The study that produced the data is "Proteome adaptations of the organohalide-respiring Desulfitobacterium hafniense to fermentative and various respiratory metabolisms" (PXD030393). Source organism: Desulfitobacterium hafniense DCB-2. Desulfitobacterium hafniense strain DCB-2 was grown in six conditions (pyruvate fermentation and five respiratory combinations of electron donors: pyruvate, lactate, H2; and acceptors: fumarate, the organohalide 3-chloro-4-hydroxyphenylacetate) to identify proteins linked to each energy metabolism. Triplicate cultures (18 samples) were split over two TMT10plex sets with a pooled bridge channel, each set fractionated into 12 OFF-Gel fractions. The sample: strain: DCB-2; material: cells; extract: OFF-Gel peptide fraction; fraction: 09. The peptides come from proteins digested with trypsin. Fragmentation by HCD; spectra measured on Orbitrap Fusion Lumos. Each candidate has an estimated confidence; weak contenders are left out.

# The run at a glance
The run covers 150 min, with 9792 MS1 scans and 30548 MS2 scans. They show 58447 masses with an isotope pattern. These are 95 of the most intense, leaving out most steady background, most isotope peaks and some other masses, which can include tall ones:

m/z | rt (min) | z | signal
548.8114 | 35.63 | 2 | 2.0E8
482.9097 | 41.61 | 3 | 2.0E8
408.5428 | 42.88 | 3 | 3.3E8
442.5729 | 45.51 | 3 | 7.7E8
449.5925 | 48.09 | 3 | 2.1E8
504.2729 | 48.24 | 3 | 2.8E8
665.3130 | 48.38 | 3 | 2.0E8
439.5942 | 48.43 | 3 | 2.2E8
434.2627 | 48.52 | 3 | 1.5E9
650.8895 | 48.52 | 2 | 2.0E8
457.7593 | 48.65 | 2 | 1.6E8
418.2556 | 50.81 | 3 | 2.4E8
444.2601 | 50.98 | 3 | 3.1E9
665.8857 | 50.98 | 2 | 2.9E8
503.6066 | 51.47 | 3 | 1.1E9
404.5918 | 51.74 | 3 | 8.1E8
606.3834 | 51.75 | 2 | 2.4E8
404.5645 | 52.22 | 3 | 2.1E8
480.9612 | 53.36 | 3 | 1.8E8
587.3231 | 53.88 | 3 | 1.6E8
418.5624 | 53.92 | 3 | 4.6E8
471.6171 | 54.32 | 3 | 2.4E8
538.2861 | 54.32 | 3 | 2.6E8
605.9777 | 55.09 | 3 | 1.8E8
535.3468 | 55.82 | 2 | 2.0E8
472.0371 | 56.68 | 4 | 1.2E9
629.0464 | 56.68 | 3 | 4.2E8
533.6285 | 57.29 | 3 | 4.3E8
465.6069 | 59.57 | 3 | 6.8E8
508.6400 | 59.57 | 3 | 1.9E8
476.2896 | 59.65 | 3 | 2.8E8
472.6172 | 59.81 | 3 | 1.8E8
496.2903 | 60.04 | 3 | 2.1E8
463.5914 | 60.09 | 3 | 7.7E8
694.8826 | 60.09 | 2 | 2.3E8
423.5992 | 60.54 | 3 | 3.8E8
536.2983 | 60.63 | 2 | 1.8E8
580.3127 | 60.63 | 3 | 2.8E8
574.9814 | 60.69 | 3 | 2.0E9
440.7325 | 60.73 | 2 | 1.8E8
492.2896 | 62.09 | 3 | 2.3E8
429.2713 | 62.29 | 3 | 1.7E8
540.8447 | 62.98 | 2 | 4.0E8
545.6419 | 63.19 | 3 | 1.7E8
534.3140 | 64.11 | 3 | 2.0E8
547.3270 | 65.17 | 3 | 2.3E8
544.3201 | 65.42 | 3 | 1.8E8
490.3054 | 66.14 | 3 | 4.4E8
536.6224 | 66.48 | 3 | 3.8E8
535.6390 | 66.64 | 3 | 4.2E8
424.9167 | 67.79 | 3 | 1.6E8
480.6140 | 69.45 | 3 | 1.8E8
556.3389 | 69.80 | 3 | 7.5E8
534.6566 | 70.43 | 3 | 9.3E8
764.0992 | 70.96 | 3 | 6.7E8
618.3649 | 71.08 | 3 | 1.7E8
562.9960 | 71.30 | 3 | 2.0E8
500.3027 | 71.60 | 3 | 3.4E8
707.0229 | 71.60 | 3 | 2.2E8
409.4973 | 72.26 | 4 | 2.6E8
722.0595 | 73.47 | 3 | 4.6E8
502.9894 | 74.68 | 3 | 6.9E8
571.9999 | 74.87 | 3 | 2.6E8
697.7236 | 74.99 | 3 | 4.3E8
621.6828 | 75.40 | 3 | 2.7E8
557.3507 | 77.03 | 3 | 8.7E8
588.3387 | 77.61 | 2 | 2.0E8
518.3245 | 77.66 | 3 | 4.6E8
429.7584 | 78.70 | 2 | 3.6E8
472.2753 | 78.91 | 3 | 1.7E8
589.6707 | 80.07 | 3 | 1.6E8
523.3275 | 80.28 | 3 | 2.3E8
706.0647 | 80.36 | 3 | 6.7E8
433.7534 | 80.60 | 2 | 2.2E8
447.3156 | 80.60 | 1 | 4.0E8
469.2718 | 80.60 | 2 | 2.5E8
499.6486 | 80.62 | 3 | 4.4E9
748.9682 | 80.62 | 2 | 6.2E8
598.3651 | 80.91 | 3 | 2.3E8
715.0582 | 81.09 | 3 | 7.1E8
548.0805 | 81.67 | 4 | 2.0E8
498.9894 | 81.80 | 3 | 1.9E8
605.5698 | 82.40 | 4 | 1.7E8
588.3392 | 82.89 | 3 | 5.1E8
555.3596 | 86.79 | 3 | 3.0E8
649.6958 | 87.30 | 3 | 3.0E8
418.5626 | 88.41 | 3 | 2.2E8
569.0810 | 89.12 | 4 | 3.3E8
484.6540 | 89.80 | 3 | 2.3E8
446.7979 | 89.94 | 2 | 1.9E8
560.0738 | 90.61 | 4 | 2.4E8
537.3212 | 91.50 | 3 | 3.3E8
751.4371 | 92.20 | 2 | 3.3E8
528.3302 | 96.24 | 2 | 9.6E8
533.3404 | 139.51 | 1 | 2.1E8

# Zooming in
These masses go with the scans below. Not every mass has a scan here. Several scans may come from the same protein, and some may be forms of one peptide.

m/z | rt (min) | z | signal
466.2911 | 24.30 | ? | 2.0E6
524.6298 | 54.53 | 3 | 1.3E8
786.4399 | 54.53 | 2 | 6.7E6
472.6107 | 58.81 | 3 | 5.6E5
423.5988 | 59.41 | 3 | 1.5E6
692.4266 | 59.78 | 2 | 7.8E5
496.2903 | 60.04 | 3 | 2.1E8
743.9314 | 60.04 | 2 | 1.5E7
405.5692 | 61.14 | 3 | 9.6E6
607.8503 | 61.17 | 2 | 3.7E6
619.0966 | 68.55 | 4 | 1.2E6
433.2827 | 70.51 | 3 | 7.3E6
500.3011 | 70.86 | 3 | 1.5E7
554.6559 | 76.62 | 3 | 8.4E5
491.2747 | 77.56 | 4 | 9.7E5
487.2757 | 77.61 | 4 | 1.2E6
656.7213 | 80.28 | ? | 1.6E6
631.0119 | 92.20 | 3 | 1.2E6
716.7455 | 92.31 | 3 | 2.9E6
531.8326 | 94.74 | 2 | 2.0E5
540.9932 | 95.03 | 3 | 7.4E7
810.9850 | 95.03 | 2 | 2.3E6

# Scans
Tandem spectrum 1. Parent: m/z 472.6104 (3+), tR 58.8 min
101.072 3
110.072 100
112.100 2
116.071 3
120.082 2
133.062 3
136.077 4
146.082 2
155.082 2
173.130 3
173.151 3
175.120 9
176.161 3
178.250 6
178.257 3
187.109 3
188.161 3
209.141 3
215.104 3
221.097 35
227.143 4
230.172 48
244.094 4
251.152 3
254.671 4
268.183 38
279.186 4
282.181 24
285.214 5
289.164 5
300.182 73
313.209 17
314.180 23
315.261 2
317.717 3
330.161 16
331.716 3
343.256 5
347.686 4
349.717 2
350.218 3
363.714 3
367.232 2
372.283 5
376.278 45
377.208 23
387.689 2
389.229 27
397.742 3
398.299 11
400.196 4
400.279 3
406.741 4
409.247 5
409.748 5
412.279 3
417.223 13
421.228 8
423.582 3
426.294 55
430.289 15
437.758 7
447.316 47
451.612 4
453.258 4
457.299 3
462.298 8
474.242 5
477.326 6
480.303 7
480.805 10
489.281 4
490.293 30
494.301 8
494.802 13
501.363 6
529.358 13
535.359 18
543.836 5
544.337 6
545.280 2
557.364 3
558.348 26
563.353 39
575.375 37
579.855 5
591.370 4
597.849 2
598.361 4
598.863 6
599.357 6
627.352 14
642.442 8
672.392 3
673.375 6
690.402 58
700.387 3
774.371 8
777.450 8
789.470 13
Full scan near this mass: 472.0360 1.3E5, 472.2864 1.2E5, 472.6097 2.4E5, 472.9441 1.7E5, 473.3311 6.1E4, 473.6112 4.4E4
Peaks accounted for: immonium Q (101.072); immonium H (110.072); tag ion (230.172); b3 2+ (314.180); internal LHV (350.218); b4 2+ (363.714); y1 (376.278); b1 (377.208); b5 2+ (421.228); b2-CH4SO (426.294); y2-NH3 (430.289); y2 (447.316); a2 (462.298); b2 (490.293); y3-H2O (557.364); y3-NH3 (558.348); b3-CH4SO (563.353); y3 (575.375); a3 (599.357); b3 (627.352); y4-H2O (672.392); y4-NH3 (673.375); y4 (690.402); b5-CH4SO (777.450); y5 (789.470)
Best match: [TMT6plex]-M[Oxidation]LHVDQAK[TMT6plex]
Assignment confidence: very strong
From: GMP synthase [glutamine-hydrolyzing] (guaA, B8FNW7)

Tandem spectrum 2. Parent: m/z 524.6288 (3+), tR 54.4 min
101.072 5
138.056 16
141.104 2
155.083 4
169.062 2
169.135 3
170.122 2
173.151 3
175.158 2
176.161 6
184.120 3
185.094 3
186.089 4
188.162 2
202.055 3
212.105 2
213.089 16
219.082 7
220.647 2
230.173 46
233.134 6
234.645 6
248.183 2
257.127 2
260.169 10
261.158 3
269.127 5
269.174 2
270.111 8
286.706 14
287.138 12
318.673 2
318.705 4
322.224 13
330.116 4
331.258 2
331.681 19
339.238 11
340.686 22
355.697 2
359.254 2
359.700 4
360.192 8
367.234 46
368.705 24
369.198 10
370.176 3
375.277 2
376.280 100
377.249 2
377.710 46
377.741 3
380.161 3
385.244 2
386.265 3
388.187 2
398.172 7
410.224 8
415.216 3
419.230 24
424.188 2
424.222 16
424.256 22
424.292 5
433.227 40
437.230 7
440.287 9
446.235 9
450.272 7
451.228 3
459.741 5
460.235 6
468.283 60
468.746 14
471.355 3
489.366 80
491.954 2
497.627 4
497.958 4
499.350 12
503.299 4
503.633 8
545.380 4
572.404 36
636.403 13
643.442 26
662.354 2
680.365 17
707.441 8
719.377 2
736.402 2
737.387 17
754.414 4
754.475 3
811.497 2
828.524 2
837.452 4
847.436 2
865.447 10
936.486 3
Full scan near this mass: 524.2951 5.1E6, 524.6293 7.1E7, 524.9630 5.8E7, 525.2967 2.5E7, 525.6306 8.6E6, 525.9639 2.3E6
Peaks accounted for: immonium Q (101.072); b1 2+ (184.120); internal PD-CO (185.094); internal GQ (186.089); internal PD (213.089); internal AM[Oxidation] (219.082); tag ion (230.173); b2 2+ (234.645); internal GQA (257.127); internal PDG (270.111); y3-CH4SO 2+ (286.706); y3 2+ (318.705); b4-H2O 2+ (331.681); a1 (339.238); b4 2+ (340.686); y1-NH3 (359.254); b5-H2O 2+ (360.192); b1 (367.234); b5 2+ (369.198); y1 (376.280); internal PDGQ (398.172); b6-H2O 2+ (424.222); b6 2+ (433.227); a2 (440.287); b2-H2O (450.272); b7-H2O 2+ (459.741); b7-NH3 2+ (460.235); b2 (468.283); b7 2+ (468.746); y2-H2O (471.355); y2 (489.366); p-CH4SO 3+ (503.299); y3-CH4SO (572.404); y3 (636.403); y4-CH4SO (643.442); b4-H2O (662.354); b4 (680.365); y4 (707.441); b5-H2O (719.377); b5 (737.387); y6-CH4SO (828.524); a6 (837.452); b6-H2O (847.436); b6 (865.447); b7 (936.486)
Best match: [TMT6plex]-HTPDGQAM[Oxidation]LK[TMT6plex]
Assignment confidence: very strong
From: GMP synthase [glutamine-hydrolyzing] (guaA, B8FNW7)

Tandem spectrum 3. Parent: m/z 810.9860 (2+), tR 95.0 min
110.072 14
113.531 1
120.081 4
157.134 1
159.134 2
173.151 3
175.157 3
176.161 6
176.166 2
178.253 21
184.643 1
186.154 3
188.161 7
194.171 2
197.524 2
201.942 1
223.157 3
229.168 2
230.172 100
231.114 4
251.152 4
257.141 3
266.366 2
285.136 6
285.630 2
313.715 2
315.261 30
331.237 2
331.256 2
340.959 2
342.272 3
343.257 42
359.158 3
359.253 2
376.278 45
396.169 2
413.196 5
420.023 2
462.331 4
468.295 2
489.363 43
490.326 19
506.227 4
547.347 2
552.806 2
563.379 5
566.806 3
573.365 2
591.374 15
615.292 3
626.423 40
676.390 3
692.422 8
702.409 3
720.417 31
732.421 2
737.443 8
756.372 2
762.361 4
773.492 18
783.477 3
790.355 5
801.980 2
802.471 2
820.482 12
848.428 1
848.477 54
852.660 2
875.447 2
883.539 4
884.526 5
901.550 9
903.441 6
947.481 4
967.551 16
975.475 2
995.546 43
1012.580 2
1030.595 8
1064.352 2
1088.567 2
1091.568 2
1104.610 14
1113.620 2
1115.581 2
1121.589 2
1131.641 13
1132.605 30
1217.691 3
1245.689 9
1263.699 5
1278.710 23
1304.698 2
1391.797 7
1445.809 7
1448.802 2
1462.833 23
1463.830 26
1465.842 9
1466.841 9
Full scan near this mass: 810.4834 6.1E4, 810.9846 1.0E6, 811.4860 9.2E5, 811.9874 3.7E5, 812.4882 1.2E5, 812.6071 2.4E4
Peaks accounted for: immonium H (110.072); immonium F (120.081); internal HL-CO (223.157); tag ion (230.172); internal HL (251.152); internal FH-CO (257.141); internal FH (285.136); a1 (315.261); b1 (343.257); internal TEQ (359.158); y1-NH3 (359.253); y1 (376.278); internal QFH (413.196); a2 (462.331); y2 (489.363); b2 (490.326); internal FTEQ (506.227); a3 (563.379); b7 2+ (566.806); b3-H2O (573.365); b3 (591.374); y3 (626.423); a4 (692.422); b4-H2O (702.409); b4 (720.417); y4 (773.492); p-H2O 2+ (801.980); p-NH3 2+ (802.471); a5 (820.482); b5 (848.477); y5-NH3 (884.526); y5 (901.550); a6 (967.551); b6 (995.546); y6-H2O (1012.580); y6 (1030.595); a7 (1104.610); b7-NH3 (1115.581); y7 (1131.641); b7 (1132.605); a8 (1217.691); b8 (1245.689); y8 (1278.710)
Best match: [TMT6plex]-IFTEQFHLK[TMT6plex]
Assignment confidence: very strong
From: GMP synthase [glutamine-hydrolyzing] (guaA, B8FNW7)

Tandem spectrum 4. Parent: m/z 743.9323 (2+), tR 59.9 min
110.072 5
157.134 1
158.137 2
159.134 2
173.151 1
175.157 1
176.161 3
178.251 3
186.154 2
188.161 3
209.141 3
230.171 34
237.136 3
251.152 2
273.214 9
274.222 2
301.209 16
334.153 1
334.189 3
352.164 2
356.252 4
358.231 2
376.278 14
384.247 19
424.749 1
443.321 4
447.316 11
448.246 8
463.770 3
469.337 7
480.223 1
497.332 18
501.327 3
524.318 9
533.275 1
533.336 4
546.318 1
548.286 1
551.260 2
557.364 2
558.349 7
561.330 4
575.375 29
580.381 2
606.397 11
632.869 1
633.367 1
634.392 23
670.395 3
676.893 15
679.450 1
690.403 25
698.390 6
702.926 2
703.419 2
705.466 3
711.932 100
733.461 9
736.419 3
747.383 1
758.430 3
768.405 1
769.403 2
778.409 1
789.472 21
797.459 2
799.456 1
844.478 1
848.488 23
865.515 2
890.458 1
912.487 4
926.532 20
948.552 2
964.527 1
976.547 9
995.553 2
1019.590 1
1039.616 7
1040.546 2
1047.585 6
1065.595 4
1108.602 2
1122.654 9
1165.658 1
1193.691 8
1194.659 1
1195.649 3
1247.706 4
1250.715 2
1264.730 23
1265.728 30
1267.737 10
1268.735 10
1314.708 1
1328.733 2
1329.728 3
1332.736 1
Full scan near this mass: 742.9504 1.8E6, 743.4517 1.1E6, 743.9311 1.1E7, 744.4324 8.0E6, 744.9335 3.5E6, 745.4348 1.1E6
Compared with scan 1, this peptide measures about 71.04 Da heavier. The peaks in common include scan 1's y1, y2, y3, y4 and y5. Moved by the same mass: that scan's b1 to 448.246 (b2 here), b2 to 561.330 (b3 here), b3 to 698.390 (b4 here).
Peaks accounted for: immonium H (110.072); tag ion (230.171); a1 (273.214); b1 (301.209); internal HVD (352.164); y1 (376.278); b2-CH4SO (384.247); y2 (447.316); b2 (448.246); y6 2+ (463.770); internal HVDQ (480.223); b3-CH4SO (497.332); a3 (533.336); y3-H2O (557.364); y3-NH3 (558.349); b3 (561.330); y3 (575.375); b4-CH4SO (634.392); a4 (670.395); y4 (690.403); b4 (698.390); p-CH4SO 2+ (711.932); b5-CH4SO (733.461); y5 (789.472); b5 (797.459); b6-CH4SO (848.488); b6 (912.487); y6 (926.532); b7-CH4SO (976.547); y7 (1039.616); b7 (1040.546); b8-CH4SO (1047.585); y8-CH4SO (1122.654)
Best match: [TMT6plex]-AM[Oxidation]LHVDQAK[TMT6plex]
Assignment confidence: very strong
From: GMP synthase [glutamine-hydrolyzing] (guaA, B8FNW7)

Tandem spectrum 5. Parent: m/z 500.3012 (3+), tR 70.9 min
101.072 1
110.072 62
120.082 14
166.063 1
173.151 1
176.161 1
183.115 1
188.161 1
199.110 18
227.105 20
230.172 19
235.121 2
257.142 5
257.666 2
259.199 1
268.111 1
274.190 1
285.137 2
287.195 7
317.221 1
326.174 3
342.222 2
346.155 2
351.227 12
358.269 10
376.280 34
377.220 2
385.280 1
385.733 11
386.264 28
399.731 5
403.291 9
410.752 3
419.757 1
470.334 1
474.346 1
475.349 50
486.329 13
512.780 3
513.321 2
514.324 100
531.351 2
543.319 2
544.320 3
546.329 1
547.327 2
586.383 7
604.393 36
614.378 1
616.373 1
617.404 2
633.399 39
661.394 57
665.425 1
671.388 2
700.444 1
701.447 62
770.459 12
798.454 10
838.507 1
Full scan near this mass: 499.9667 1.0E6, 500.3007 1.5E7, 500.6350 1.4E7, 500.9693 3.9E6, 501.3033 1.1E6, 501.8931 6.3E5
Peaks accounted for: immonium Q (101.072); immonium H (110.072); immonium F (120.082); internal PE-CO (199.110); internal PE (227.105); tag ion (230.172); internal HP (235.121); internal FH-CO (257.142); a1 (259.199); internal FH (285.137); b1 (287.195); internal PEV (326.174); y4-H2O 2+ (342.222); y4 2+ (351.227); a2 (358.269); y1 (376.280); b2 (386.264); b5 2+ (399.731); y5-H2O 2+ (410.752); y5 2+ (419.757); y2 (475.349); a3 (486.329); b7 2+ (512.780); b3 (514.324); y3-H2O (586.383); y3 (604.393); a4 (633.399); b4 (661.394); y4 (701.447); a5 (770.459); b5 (798.454); y5 (838.507)
Best match: [TMT6plex]-GVQFHPEVK[TMT6plex]
Assignment confidence: very strong
From: GMP synthase [glutamine-hydrolyzing] (guaA, B8FNW7)

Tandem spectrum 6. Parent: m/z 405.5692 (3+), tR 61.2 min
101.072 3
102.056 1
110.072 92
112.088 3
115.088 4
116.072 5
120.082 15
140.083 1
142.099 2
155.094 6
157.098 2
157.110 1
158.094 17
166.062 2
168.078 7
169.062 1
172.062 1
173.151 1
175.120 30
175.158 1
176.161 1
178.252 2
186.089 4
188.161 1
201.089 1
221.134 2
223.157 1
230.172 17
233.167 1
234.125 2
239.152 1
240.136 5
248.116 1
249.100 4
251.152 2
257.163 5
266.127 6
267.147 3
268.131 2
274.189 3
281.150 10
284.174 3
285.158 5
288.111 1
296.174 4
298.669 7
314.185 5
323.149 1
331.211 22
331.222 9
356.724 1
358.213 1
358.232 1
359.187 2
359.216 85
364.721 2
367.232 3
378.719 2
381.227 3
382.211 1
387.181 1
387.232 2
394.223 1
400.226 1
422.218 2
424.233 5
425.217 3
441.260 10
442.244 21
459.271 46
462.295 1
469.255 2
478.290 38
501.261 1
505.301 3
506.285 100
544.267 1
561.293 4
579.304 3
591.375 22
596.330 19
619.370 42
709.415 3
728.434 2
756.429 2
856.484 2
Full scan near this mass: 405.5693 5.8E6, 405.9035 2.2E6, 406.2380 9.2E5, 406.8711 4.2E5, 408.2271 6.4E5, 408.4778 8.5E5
Peaks accounted for: immonium Q (101.072); immonium E (102.056); immonium H (110.072); immonium R-NH3 (112.088); immonium F (120.082); internal GV (157.098); y1-H2O (157.110); y1-NH3 (158.094); y1 (175.120); internal QG (186.089); internal LH-CO (223.157); tag ion (230.172); internal LH (251.152); y2-NH3 (257.163); internal HQ (266.127); y2 (274.189); internal QGV (285.158); y5 2+ (298.669); y3-NH3 (314.185); internal HQG (323.149); y3 (331.211); a1 (331.222); b1 (359.216); b4 2+ (378.719); internal HQGV (422.218); y4-H2O (441.260); y4-NH3 (442.244); y4 (459.271); a2 (478.290); b2 (506.285); y5-NH3 (579.304); a3 (591.375); y5 (596.330); b3 (619.370); y6 (709.415); a4 (728.434); b4 (756.429); y7 (856.484)
Best match: [TMT6plex]-EFLHQGVR
Assignment confidence: very strong
From: Replication restart protein PriA (priA, B8FS82)

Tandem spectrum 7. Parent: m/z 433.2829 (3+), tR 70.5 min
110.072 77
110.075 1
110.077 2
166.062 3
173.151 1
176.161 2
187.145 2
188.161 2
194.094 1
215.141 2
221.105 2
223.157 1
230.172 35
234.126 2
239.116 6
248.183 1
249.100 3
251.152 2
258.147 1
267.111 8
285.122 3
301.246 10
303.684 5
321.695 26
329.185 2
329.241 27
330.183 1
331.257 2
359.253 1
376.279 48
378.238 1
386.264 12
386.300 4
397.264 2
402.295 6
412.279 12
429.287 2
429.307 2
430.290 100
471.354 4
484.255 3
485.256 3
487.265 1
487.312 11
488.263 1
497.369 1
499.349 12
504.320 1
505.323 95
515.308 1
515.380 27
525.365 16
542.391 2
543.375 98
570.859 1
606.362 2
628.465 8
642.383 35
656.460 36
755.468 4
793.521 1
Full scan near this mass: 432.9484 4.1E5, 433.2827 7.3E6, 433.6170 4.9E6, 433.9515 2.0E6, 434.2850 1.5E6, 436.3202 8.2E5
Peaks accounted for: immonium H (110.072); internal TL-CO (187.145); internal TL (215.141); internal IH-CO (223.157); tag ion (230.172); internal HE-CO (239.116); internal HE-H2O (249.100); internal IH (251.152); internal HE (267.111); a1 (301.246); y3 2+ (321.695); b1 (329.241); y1-NH3 (359.253); y1 (376.279); y4 2+ (378.238); b5 2+ (397.264); a2 (402.295); b2-H2O (412.279); b2 (430.290); y2-H2O (487.312); y2 (505.323); a3 (515.380); b3-H2O (525.365); b3 (543.375); a4 (628.465); y3 (642.383); b4 (656.460); y4 (755.468); b5 (793.521)
Best match: [TMT6plex]-VTLIHEK[TMT6plex]
Assignment confidence: very strong
From: Replication restart protein PriA (priA, B8FS82)

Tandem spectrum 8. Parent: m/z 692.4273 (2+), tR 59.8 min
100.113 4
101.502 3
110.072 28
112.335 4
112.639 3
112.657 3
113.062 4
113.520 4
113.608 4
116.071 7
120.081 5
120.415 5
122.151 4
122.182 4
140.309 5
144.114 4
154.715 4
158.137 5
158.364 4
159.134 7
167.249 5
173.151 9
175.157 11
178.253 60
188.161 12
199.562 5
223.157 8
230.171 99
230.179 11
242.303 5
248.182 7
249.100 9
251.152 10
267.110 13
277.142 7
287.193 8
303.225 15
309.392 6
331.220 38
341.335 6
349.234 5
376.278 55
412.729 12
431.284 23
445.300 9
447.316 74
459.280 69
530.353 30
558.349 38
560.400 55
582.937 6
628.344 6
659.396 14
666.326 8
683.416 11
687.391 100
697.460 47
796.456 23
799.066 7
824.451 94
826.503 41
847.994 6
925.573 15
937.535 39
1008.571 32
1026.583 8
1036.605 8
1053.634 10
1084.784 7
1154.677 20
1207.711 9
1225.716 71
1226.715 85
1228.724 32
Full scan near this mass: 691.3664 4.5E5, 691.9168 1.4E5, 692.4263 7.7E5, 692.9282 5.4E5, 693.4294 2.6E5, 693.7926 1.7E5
Peaks accounted for: immonium H (110.072); internal HL-CO (223.157); tag ion (230.171); internal EH-H2O (249.100); internal HL (251.152); internal EH (267.110); a1 (303.225); b1 (331.220); y4 2+ (349.234); y1 (376.278); b5 2+ (412.729); a2 (431.284); y2 (447.316); b2 (459.280); a3 (530.353); b3 (558.349); y3 (560.400); a4 (659.396); p-H2O 2+ (683.416); b4 (687.391); y4 (697.460); a5 (796.456); b5 (824.451); y5 (826.503); y6 (925.573); b6 (937.535); b7 (1008.571); y7-NH3 (1036.605); y7 (1053.634)
Best match: [TMT6plex]-TQVEHLAK[TMT6plex]
Assignment confidence: very strong
From: Replication restart protein PriA (priA, B8FS82)

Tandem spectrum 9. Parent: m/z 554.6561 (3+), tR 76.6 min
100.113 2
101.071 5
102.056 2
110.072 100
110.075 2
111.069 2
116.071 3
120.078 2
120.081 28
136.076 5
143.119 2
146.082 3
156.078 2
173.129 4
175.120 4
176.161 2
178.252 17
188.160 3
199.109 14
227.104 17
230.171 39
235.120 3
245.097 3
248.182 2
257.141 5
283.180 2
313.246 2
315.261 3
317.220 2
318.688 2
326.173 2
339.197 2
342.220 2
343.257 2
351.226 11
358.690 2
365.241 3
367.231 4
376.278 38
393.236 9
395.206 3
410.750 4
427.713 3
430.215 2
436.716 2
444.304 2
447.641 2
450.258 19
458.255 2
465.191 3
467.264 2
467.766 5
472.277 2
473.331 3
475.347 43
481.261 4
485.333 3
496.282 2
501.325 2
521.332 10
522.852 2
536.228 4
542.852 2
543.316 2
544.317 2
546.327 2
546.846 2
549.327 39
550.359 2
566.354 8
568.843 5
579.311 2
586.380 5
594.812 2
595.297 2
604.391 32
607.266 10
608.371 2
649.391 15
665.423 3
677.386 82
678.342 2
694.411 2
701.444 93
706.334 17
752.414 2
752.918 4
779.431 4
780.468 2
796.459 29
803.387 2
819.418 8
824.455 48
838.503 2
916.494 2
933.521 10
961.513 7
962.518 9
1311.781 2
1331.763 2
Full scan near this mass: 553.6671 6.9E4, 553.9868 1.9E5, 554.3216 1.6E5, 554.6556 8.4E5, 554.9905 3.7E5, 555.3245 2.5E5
Compared with scan 5, this peptide measures about 163.06 Da heavier. The peaks in common include scan 5's y1, y2, y3, y4, y4 2+ and y5. Shifted by that mass: that scan's b1 to 450.258 (b2 here), b2 to 549.327 (b3 here), b3 to 677.386 (b4 here), b4 to 824.455 (b5 here), b5 to 961.513 (b6 here).
Peaks accounted for: immonium Q (101.071); immonium E (102.056); immonium H (110.072); immonium F (120.081); immonium Y (136.076); internal PE-CO (199.109); internal PE (227.104); tag ion (230.171); internal HP (235.120); internal PEV (326.173); y4-H2O 2+ (342.220); y4 2+ (351.226); a1 (365.241); y1 (376.278); b1 (393.236); y5-H2O 2+ (410.750); b2 (450.258); y2 (475.347); b6 2+ (481.261); a3 (521.332); b3 (549.327); y3-H2O (586.380); y3 (604.391); a4 (649.391); b4 (677.386); y4 (701.444); a5 (796.459); b5 (824.455); y5 (838.503); a6 (933.521); b6 (961.513); b6 isotope (962.518)
Best match: [TMT6plex]-YGVQFHPEVK[TMT6plex]
Assignment confidence: very strong
From: GMP synthase [glutamine-hydrolyzing] (guaA, B8FNW7)

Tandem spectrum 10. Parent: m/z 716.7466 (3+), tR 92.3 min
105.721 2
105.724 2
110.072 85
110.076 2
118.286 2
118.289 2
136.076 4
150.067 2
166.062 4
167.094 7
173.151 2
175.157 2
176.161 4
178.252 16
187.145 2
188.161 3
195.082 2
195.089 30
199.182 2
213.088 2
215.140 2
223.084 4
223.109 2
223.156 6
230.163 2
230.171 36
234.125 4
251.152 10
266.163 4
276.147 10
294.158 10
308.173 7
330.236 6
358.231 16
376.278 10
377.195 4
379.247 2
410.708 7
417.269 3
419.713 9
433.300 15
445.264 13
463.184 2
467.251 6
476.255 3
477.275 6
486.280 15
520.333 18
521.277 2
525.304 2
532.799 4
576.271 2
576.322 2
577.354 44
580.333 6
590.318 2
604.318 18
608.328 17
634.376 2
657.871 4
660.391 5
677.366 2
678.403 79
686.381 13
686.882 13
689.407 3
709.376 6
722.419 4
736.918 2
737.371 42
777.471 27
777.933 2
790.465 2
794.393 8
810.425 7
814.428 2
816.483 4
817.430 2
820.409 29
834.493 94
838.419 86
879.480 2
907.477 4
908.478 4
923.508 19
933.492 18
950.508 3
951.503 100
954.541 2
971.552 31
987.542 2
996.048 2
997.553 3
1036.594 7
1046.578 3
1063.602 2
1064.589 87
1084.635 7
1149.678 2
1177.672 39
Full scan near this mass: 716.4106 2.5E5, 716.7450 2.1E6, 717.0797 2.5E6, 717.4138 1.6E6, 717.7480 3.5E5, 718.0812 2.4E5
Peaks accounted for: immonium H (110.072); immonium Y (136.076); internal HG-CO (167.094); internal TL-CO (187.145); internal HG (195.089); internal TL (215.140); internal LH-CO (223.156); tag ion (230.171); internal LH (251.152); internal HGV (294.158); internal LHG (308.173); a1 (330.236); b1 (358.231); y1 (376.278); a2 (417.269); y2 (433.300); b2 (445.264); y8-H2O 2+ (477.275); y8 2+ (486.280); y3 (520.333); y4 (577.354); a3 (580.333); b3-H2O (590.318); b3 (608.328); b9 2+ (657.871); y5-H2O (660.391); y5 (678.403); b10 2+ (686.381); b10 2+ isotope (686.882); a4 (709.376); b4 (737.371); y6 (777.471); b12-NH3 2+ (777.933); a5 (810.425); y7-H2O (816.483); b5-H2O (820.409); y7 (834.493); b5 (838.419); a6 (923.508); b6-H2O (933.492); b6 (951.503); y8 (971.552); a7 (1036.594); b7-H2O (1046.578); b7 (1064.589); y9 (1084.635); a8 (1149.678); b8 (1177.672)
Best match: [TMT6plex]-QSYETLLLHGVTGSGK[TMT6plex]
Assignment confidence: very strong
From: Replication restart protein PriA (priA, B8FS82)

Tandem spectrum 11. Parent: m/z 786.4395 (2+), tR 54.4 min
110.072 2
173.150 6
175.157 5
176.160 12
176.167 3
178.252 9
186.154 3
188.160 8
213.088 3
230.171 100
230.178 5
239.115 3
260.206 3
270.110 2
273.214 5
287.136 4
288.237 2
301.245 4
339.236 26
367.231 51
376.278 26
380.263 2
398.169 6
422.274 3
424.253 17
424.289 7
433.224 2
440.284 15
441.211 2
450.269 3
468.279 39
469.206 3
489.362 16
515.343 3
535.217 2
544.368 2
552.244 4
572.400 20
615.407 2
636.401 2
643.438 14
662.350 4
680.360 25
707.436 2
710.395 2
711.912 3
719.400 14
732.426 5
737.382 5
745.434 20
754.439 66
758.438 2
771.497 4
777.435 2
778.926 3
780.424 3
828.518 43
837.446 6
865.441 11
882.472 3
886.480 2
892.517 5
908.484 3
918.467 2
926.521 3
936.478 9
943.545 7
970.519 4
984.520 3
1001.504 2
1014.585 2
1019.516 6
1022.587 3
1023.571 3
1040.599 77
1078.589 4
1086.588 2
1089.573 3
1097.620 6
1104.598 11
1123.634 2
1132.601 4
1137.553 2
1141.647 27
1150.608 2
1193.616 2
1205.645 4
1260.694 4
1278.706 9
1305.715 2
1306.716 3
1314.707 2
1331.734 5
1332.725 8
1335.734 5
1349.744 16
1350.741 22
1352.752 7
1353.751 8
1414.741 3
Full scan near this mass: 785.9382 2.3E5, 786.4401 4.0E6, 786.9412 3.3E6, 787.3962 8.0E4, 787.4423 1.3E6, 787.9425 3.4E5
The same neutral mass as scan 2, at another charge and at about the same time. Shared peaks include that scan's b5, b6, b6 2+, b7, y1, y2, y3 and y4.
Peaks accounted for: immonium H (110.072); tag ion (230.171); internal PDG (270.110); a1 (339.236); b1 (367.231); y1 (376.278); internal PDGQ (398.169); b6 2+ (433.224); a2 (440.284); b2-H2O (450.269); b2 (468.279); internal PDGQA (469.206); y2 (489.362); y3-CH4SO (572.400); y3 (636.401); y4-CH4SO (643.438); b4-H2O (662.350); b4 (680.360); y4 (707.436); b5 (737.382); p-CH4SO 2+ (754.439); y5-CH4SO (771.497); p-H2O 2+ (777.435); y6-CH4SO (828.518); a6 (837.446); b6 (865.441); y6 (892.517); a7 (908.484); b7-H2O (918.467); b7 (936.478); y7-CH4SO (943.545); b8-CH4SO (1019.516); y8-CH4SO (1040.599); y8-H2O (1086.588); y8 (1104.598); b9-CH4SO (1132.601); y9-CH4SO (1141.647); y9 (1205.645)
Best match: [TMT6plex]-HTPDGQAM[Oxidation]LK[TMT6plex]
Assignment confidence: very strong
From: GMP synthase [glutamine-hydrolyzing] (guaA, B8FNW7)

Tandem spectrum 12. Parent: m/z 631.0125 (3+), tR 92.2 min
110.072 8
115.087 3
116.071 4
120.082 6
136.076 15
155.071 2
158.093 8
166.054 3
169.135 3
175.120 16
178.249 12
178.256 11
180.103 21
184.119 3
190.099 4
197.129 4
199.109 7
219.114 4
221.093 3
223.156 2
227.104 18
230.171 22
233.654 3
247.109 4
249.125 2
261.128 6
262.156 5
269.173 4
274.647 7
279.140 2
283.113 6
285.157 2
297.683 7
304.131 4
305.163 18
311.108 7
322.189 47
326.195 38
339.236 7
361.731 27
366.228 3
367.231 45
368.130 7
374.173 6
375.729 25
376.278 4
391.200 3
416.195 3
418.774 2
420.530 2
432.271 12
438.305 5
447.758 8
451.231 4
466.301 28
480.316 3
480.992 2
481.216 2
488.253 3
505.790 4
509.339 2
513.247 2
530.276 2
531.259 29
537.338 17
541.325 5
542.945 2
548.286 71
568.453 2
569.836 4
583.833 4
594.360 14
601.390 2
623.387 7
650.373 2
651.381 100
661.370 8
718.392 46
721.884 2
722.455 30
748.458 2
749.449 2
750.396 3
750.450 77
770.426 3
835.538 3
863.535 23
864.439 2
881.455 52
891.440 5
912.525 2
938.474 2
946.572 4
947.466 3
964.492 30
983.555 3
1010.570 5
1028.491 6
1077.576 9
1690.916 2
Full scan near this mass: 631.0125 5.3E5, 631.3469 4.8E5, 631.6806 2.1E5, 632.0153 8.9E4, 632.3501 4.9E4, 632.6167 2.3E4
Peaks accounted for: immonium H (110.072); immonium F (120.082); immonium Y (136.076); y1-NH3 (158.093); y1 (175.120); b1 2+ (184.119); internal PE-CO (199.109); internal YG (221.093); internal PE (227.104); tag ion (230.171); b2 2+ (233.654); internal LM[Oxidation] (261.128); b3 2+ (269.173); y4 2+ (274.647); internal M[Oxidation]Y-CO (283.113); internal VAGG (285.157); b4 2+ (297.683); y2-NH3 (305.163); internal M[Oxidation]Y (311.108); y2 (322.189); b5 2+ (326.195); a1 (339.236); b1 (367.231); internal M[Oxidation]YG (368.130); internal PEF (374.173); b6 2+ (375.729); b7 2+ (432.271); a2 (438.305); y3 (451.231); b2 (466.301); internal LM[Oxidation]YG (481.216); b8 2+ (505.790); a3 (509.339); y4-H2O (530.276); y4-NH3 (531.259); b3 (537.338); y4 (548.286); b4 (594.360); a5 (623.387); b5 (651.381); y5 (661.370); y6 (718.392); a6 (722.455); b6 (750.450); a7 (835.538); b7 (863.535); y7 (881.455); b8-CH4SO (946.572); y8-CH4SO (964.492); b8 (1010.570); y8 (1028.491); y9-CH4SO (1077.576)
Best match: [TMT6plex]-HVAGGVLM[Oxidation]YGIPEFR
Assignment confidence: very strong
From: Glutamate synthase (NADPH), homotetrameric (Dhaf_3501, B8FQ58)

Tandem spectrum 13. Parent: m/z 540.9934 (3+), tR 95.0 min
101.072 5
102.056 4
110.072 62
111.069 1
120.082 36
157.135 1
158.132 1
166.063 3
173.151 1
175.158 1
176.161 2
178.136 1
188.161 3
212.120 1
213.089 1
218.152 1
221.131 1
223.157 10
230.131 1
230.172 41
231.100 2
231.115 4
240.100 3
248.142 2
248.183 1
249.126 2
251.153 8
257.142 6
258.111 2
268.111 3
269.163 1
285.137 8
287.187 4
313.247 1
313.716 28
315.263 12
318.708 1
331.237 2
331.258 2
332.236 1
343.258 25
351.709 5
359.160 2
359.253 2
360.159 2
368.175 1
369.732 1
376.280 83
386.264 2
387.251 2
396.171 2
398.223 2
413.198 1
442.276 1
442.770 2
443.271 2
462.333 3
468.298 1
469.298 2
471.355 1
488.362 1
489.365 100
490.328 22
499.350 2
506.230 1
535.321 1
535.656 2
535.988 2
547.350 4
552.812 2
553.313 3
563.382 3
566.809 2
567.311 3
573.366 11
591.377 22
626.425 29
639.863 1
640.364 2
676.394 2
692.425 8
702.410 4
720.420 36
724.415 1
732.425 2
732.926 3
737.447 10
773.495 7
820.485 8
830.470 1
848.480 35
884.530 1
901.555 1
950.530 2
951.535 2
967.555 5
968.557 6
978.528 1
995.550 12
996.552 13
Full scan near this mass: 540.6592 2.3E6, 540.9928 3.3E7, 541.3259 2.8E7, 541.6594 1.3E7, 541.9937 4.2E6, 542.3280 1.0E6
Same neutral mass as scan 3, in a different charge state and at about the same time. Shared peaks include scan 3's b5, b6, b7 2+, y1, y2, y3, y4 and y5.
Peaks accounted for: immonium Q (101.072); immonium E (102.056); immonium H (110.072); immonium F (120.082); internal TE-H2O (213.089); internal FT-CO (221.131); internal HL-CO (223.157); tag ion (230.172); internal TE (231.100); internal FT-H2O (231.115); internal EQ-H2O (240.100); internal FT (249.126); internal HL (251.153); internal FH-CO (257.142); internal EQ (258.111); internal FH (285.137); y3 2+ (313.716); a1 (315.263); b1 (343.258); internal TEQ (359.160); y1-NH3 (359.253); y1 (376.280); y4 2+ (387.251); internal FHL (398.223); internal QFH (413.198); y5-NH3 2+ (442.770); y5-NH3 2+ isotope (443.271); a2 (462.333); y2-H2O (471.355); y2 (489.365); b2 (490.328); internal FTEQ (506.230); p-NH3 3+ (535.321); p-NH3 3+ isotope (535.656); p-NH3 3+ 2nd isotope (535.988); a3 (563.382); b7 2+ (566.809); b7 2+ isotope (567.311); b3-H2O (573.366); b3 (591.377); y3 (626.425); y8 2+ (639.863); y8 2+ isotope (640.364); a4 (692.425); b4-H2O (702.410); b4 (720.420); y4 (773.495); a5 (820.485); b5-H2O (830.470); b5 (848.480); y5-NH3 (884.530); y5 (901.555); a6 (967.555); a6 isotope (968.557); b6-NH3 (978.528); b6 (995.550); b6 isotope (996.552)
Best match: [TMT6plex]-IFTEQFHLK[TMT6plex]
Assignment confidence: very strong
From: GMP synthase [glutamine-hydrolyzing] (guaA, B8FNW7)

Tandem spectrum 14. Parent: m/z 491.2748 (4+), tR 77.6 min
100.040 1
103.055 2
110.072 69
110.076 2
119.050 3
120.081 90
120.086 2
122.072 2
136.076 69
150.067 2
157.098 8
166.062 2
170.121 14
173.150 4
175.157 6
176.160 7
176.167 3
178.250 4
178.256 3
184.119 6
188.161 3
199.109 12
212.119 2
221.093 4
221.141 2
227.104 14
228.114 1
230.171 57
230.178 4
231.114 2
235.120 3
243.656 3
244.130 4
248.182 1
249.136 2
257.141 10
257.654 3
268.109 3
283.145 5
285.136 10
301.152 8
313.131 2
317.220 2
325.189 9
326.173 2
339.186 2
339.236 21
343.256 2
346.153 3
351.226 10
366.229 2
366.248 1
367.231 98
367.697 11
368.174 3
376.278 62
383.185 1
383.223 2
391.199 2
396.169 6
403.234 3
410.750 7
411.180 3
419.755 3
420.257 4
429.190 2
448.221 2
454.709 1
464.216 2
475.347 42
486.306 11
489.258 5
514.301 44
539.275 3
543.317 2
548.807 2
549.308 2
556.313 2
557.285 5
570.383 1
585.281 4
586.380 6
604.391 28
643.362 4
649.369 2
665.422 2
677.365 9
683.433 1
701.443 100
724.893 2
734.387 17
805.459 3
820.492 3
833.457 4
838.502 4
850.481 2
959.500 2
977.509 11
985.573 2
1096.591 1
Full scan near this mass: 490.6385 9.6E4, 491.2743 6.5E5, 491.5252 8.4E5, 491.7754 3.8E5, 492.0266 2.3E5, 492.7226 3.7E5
Peaks accounted for: none
Best match: none found

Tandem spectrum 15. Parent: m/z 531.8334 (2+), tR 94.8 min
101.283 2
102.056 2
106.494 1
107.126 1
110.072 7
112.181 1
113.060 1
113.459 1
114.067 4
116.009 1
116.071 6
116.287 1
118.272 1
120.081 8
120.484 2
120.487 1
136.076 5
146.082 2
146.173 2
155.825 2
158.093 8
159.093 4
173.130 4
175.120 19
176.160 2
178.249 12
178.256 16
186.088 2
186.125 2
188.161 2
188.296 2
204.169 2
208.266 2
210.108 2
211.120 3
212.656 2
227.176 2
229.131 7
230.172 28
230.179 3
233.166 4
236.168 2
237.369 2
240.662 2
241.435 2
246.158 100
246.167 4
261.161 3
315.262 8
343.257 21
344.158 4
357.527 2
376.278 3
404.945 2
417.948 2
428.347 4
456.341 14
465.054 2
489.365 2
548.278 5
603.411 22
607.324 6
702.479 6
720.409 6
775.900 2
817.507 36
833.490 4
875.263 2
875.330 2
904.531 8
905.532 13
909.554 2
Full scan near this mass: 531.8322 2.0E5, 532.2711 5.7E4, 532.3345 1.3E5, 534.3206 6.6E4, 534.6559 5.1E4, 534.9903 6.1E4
Peaks accounted for: immonium F (120.081); y1-NH3 (158.093); y1 (175.120); y2-NH3 (229.131); tag ion (230.172); internal IF-CO (233.166); y2 (246.158); internal IF (261.161); a1 (315.262); b1 (343.257); y3-NH3 (344.158); a2 (428.347); b2 (456.341); b3 (603.411); y5 (607.324); b4 (702.479); y6 (720.409); b5 (817.507)
Best match: [TMT6plex]-LIFVDAR
Assignment confidence: very strong
From: GMP synthase [glutamine-hydrolyzing] (guaA, B8FNW7)

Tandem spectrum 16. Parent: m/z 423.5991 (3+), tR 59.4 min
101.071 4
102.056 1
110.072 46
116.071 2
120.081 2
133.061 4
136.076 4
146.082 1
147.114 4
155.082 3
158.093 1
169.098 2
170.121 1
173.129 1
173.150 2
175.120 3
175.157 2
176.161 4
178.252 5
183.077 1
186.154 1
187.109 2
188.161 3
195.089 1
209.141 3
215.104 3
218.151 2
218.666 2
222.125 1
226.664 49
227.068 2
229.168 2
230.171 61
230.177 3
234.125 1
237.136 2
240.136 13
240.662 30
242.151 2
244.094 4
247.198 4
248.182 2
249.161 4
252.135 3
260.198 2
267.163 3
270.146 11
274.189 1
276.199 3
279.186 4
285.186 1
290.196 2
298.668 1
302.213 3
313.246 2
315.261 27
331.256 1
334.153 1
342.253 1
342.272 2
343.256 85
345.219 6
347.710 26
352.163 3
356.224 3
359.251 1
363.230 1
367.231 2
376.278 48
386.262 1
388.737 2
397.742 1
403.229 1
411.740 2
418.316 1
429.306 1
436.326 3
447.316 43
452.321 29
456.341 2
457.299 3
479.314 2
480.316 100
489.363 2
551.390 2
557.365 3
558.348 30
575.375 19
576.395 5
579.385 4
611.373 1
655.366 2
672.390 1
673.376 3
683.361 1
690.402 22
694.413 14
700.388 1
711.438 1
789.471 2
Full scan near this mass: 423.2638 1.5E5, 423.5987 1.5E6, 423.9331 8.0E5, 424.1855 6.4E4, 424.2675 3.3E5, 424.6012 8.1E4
Compared with scan 1, the neutral mass is about 147.03 Da lighter. Shared peaks include that scan's y1, y2, y3, y4 and y5. Moved by the same mass, divided by the ion's charge: scan 1's b2 to 343.256 (b1 here), b3 to 480.316 (b2 here), b3 2+ to 240.662 (b2 2+ here), b4 2+ to 290.196 (b3 2+ here), b5 2+ to 347.710 (b4 2+ here).
Peaks accounted for: immonium Q (101.071); immonium H (110.072); internal VD-CO (187.109); internal HV-CO (209.141); internal VD (215.104); tag ion (230.171); internal HV (237.136); b2 2+ (240.662); internal DQ (244.094); b3 2+ (290.196); a1 (315.261); b1 (343.256); b4 2+ (347.710); internal HVD (352.163); y1-NH3 (359.251); y1 (376.278); b5-NH3 2+ (403.229); b5 2+ (411.740); y2-H2O (429.306); y2 (447.316); a2 (452.321); b2 (480.316); a3 (551.390); y3-H2O (557.365); y3-NH3 (558.348); y3 (575.375); b3 (579.385); y4-H2O (672.390); y4-NH3 (673.376); y4 (690.402); b4 (694.413); y5 (789.471)
Best match: [TMT6plex]-LHVDQAK[TMT6plex]
Assignment confidence: very strong
From: GMP synthase [glutamine-hydrolyzing] (guaA, B8FNW7)

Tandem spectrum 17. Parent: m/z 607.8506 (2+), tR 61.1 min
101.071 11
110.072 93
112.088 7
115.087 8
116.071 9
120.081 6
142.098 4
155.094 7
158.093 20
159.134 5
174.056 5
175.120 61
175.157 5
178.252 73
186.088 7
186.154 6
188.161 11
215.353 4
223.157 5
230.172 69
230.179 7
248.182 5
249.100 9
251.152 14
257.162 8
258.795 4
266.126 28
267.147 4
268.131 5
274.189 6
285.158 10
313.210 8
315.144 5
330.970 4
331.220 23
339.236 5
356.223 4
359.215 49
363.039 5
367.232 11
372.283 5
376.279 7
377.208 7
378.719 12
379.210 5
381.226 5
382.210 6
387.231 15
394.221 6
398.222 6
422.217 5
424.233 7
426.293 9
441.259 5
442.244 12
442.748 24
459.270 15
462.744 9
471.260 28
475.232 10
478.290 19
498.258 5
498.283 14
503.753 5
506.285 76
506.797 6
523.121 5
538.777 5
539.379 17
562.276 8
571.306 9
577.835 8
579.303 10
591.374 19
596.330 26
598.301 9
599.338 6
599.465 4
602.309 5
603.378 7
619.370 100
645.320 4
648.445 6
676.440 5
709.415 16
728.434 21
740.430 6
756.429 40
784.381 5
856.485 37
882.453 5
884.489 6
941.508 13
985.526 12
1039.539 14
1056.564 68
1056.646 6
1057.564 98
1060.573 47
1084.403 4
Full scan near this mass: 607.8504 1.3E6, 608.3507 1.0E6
The same neutral mass as scan 6, in a different charge state and at about the same time. Recurring here: scan 6's b4, b4 2+, y1, y2, y4, y5, y6 and y7.
Peaks accounted for: immonium Q (101.071); immonium H (110.072); immonium R-NH3 (112.088); immonium F (120.081); y1-NH3 (158.093); y1 (175.120); internal QG (186.088); internal LH-CO (223.157); tag ion (230.172); internal LH (251.152); y2-NH3 (257.162); internal HQ (266.126); y2 (274.189); internal QGV (285.158); a1 (331.220); b1 (359.215); b4 2+ (378.719); internal LHQ (379.210); internal FLH (398.222); internal HQGV (422.217); y4-H2O (441.259); y4-NH3 (442.244); b5 2+ (442.748); y4 (459.270); b6-NH3 2+ (462.744); b6 2+ (471.260); a2 (478.290); b2 (506.285); y5-NH3 (579.303); a3 (591.374); y5 (596.330); p-NH3 2+ (599.338); b3 (619.370); y6 (709.415); a4 (728.434); b4 (756.429); y7 (856.485); b5 (884.489); b6 (941.508)
Best match: [TMT6plex]-EFLHQGVR
Assignment confidence: very strong
From: Replication restart protein PriA (priA, B8FS82)

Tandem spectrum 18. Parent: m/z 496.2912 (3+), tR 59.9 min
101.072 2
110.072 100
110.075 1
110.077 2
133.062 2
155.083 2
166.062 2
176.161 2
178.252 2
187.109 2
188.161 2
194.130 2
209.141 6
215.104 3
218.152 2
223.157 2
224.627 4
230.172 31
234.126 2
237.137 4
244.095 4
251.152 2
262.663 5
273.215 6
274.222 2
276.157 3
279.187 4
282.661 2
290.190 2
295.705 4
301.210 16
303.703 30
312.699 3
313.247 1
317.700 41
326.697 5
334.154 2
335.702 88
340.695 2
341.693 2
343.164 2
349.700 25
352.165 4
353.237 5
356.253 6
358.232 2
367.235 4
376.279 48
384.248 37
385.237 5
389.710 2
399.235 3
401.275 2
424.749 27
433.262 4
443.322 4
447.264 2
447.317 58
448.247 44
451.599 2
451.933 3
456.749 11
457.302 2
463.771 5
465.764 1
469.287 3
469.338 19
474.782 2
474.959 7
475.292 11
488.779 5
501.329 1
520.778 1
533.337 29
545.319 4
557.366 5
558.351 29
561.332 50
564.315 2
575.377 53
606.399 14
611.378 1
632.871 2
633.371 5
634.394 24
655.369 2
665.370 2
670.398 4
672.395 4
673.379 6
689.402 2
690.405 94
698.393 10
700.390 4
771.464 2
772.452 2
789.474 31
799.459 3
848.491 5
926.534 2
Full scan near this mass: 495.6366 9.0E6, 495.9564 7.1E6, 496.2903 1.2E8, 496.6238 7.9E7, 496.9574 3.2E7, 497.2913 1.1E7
Same neutral mass as scan 4, in a different charge state and at about the same time. Recurring here: scan 4's b4, y1, y2, y3, y4, y5, y6 and y6 2+.
Peaks accounted for: immonium Q (101.072); immonium H (110.072); internal VD-CO (187.109); internal HV-CO (209.141); internal VD (215.104); internal LH-CO (223.157); tag ion (230.172); internal HV (237.137); internal DQ (244.095); internal LH (251.152); a1 (273.215); b1 (301.210); b4-H2O 2+ (340.695); internal VDQ (343.164); b4 2+ (349.700); internal HVD (352.165); y1 (376.279); b2-CH4SO (384.248); b5 2+ (399.235); y2 (447.317); b2 (448.247); b6 2+ (456.749); y6 2+ (463.771); p-CH4SO 3+ (474.959); p-CH4SO 3+ isotope (475.292); b7 2+ (520.778); a3 (533.337); y3-H2O (557.366); y3-NH3 (558.351); b3 (561.332); y3 (575.377); b4-CH4SO (634.394); a4 (670.398); y4-H2O (672.395); y4-NH3 (673.379); y4 (690.405); b4 (698.393); y5-H2O (771.464); y5-NH3 (772.452); y5 (789.474); b6-CH4SO (848.491); y6 (926.534)
Best match: [TMT6plex]-AM[Oxidation]LHVDQAK[TMT6plex]
Assignment confidence: very strong
From: GMP synthase [glutamine-hydrolyzing] (guaA, B8FNW7)

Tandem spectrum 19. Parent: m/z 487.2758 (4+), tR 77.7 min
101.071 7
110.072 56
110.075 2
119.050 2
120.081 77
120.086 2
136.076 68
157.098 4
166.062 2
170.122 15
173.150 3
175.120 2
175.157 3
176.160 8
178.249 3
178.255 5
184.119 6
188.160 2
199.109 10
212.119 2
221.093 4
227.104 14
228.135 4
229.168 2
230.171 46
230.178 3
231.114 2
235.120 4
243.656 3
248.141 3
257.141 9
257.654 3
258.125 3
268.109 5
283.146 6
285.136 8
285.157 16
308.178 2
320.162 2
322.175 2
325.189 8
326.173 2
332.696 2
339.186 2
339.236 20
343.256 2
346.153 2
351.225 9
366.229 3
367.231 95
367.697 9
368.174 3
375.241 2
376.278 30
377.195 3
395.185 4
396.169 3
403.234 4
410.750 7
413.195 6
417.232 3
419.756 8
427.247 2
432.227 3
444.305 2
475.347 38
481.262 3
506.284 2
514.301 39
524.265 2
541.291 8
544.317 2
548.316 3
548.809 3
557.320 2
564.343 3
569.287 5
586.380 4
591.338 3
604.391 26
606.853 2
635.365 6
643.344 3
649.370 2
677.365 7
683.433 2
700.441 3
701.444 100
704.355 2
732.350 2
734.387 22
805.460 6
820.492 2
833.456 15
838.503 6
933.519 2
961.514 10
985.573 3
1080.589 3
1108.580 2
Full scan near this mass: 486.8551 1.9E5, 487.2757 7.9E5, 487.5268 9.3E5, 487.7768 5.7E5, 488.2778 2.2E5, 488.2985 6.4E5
Compared with scan 9, this peptide measures about 284.13 Da heavier. Recurring here: scan 9's y1, y2, y3, y4, y4 2+ and y5. Moved by the same mass: scan 9's b1 to 677.365 (b3 here), b2 to 734.387 (b4 here), b3 to 833.456 (b5 here), b4 to 961.514 (b6 here), b5 to 1108.580 (b7 here).
Peaks accounted for: immonium Q (101.071); immonium H (110.072); immonium F (120.081); immonium Y (136.076); internal GV (157.098); b1 2+ (184.119); internal PE-CO (199.109); internal YG (221.093); internal PE (227.104); internal VQ (228.135); tag ion (230.171); internal HP (235.120); internal FH-CO (257.141); b2 2+ (257.654); internal FH (285.136); internal GVQ (285.157); internal YGV (320.162); internal PEV (326.173); b3 2+ (339.186); a1 (339.236); y4 2+ (351.225); b1 (367.231); b4 2+ (367.697); y1 (376.278); y5-H2O 2+ (410.750); internal QFH (413.195); b5 2+ (417.232); y5 2+ (419.756); internal GVQF (432.227); y2 (475.347); b6 2+ (481.262); b2 (514.301); y7-H2O 2+ (548.316); y7-NH3 2+ (548.809); y7 2+ (557.320); y3-H2O (586.380); y3 (604.391); y8 2+ (606.853); y9 2+ (635.365); a3 (649.370); b3 (677.365); y4-H2O (683.433); y4 (701.444); b4 (734.387); a5 (805.460); y5-H2O (820.492); b5 (833.456); y5 (838.503); a6 (933.519); b6 (961.514); y6 (985.573); a7 (1080.589); b7 (1108.580)
Best match: [TMT6plex]-HFYGVQFHPEVK[TMT6plex]
Assignment confidence: very strong
From: GMP synthase [glutamine-hydrolyzing] (guaA, B8FNW7)

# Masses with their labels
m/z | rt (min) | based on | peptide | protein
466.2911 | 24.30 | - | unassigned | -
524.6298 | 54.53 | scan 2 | [TMT6plex]-HTPDGQAM[Oxidation]LK[TMT6plex] | guaA
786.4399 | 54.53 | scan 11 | [TMT6plex]-HTPDGQAM[Oxidation]LK[TMT6plex] | guaA
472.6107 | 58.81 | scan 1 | [TMT6plex]-M[Oxidation]LHVDQAK[TMT6plex] | guaA
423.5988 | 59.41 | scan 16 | [TMT6plex]-LHVDQAK[TMT6plex] | guaA
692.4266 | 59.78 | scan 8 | [TMT6plex]-TQVEHLAK[TMT6plex] | priA
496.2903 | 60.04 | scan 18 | [TMT6plex]-AM[Oxidation]LHVDQAK[TMT6plex] | guaA
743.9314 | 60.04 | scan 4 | [TMT6plex]-AM[Oxidation]LHVDQAK[TMT6plex] | guaA
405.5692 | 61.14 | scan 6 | [TMT6plex]-EFLHQGVR | priA
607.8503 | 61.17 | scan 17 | [TMT6plex]-EFLHQGVR | priA
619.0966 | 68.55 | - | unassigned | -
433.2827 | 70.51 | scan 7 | [TMT6plex]-VTLIHEK[TMT6plex] | priA
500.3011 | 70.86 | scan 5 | [TMT6plex]-GVQFHPEVK[TMT6plex] | guaA
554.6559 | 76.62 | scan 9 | [TMT6plex]-YGVQFHPEVK[TMT6plex] | guaA
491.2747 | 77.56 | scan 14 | unassigned | -
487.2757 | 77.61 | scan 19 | [TMT6plex]-HFYGVQFHPEVK[TMT6plex] | guaA
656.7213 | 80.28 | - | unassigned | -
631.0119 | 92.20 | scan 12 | [TMT6plex]-HVAGGVLM[Oxidation]YGIPEFR | Glutamate synthase (NADPH), homotetrameric (B8FQ58)
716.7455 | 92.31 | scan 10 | [TMT6plex]-QSYETLLLHGVTGSGK[TMT6plex] | priA
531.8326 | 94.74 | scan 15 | [TMT6plex]-LIFVDAR | guaA
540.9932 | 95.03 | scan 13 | [TMT6plex]-IFTEQFHLK[TMT6plex] | guaA
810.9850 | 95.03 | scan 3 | [TMT6plex]-IFTEQFHLK[TMT6plex] | guaA

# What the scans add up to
- Scans 1, 2, 3, 4, 5, 9, 11, 13, 15, 16, 18 and 19: 9 peptides of GMP synthase [glutamine-hydrolyzing] (guaA, B8FNW7). These scans cover residues 107-115, 162-183 and 264-279 of its 510 residues.
- Scans 6, 7, 8, 10 and 17: 4 peptides of Replication restart protein PriA (priA, B8FS82). These scans cover residues 165-172, 251-266, 678-684 and 746-753 of its 775 residues.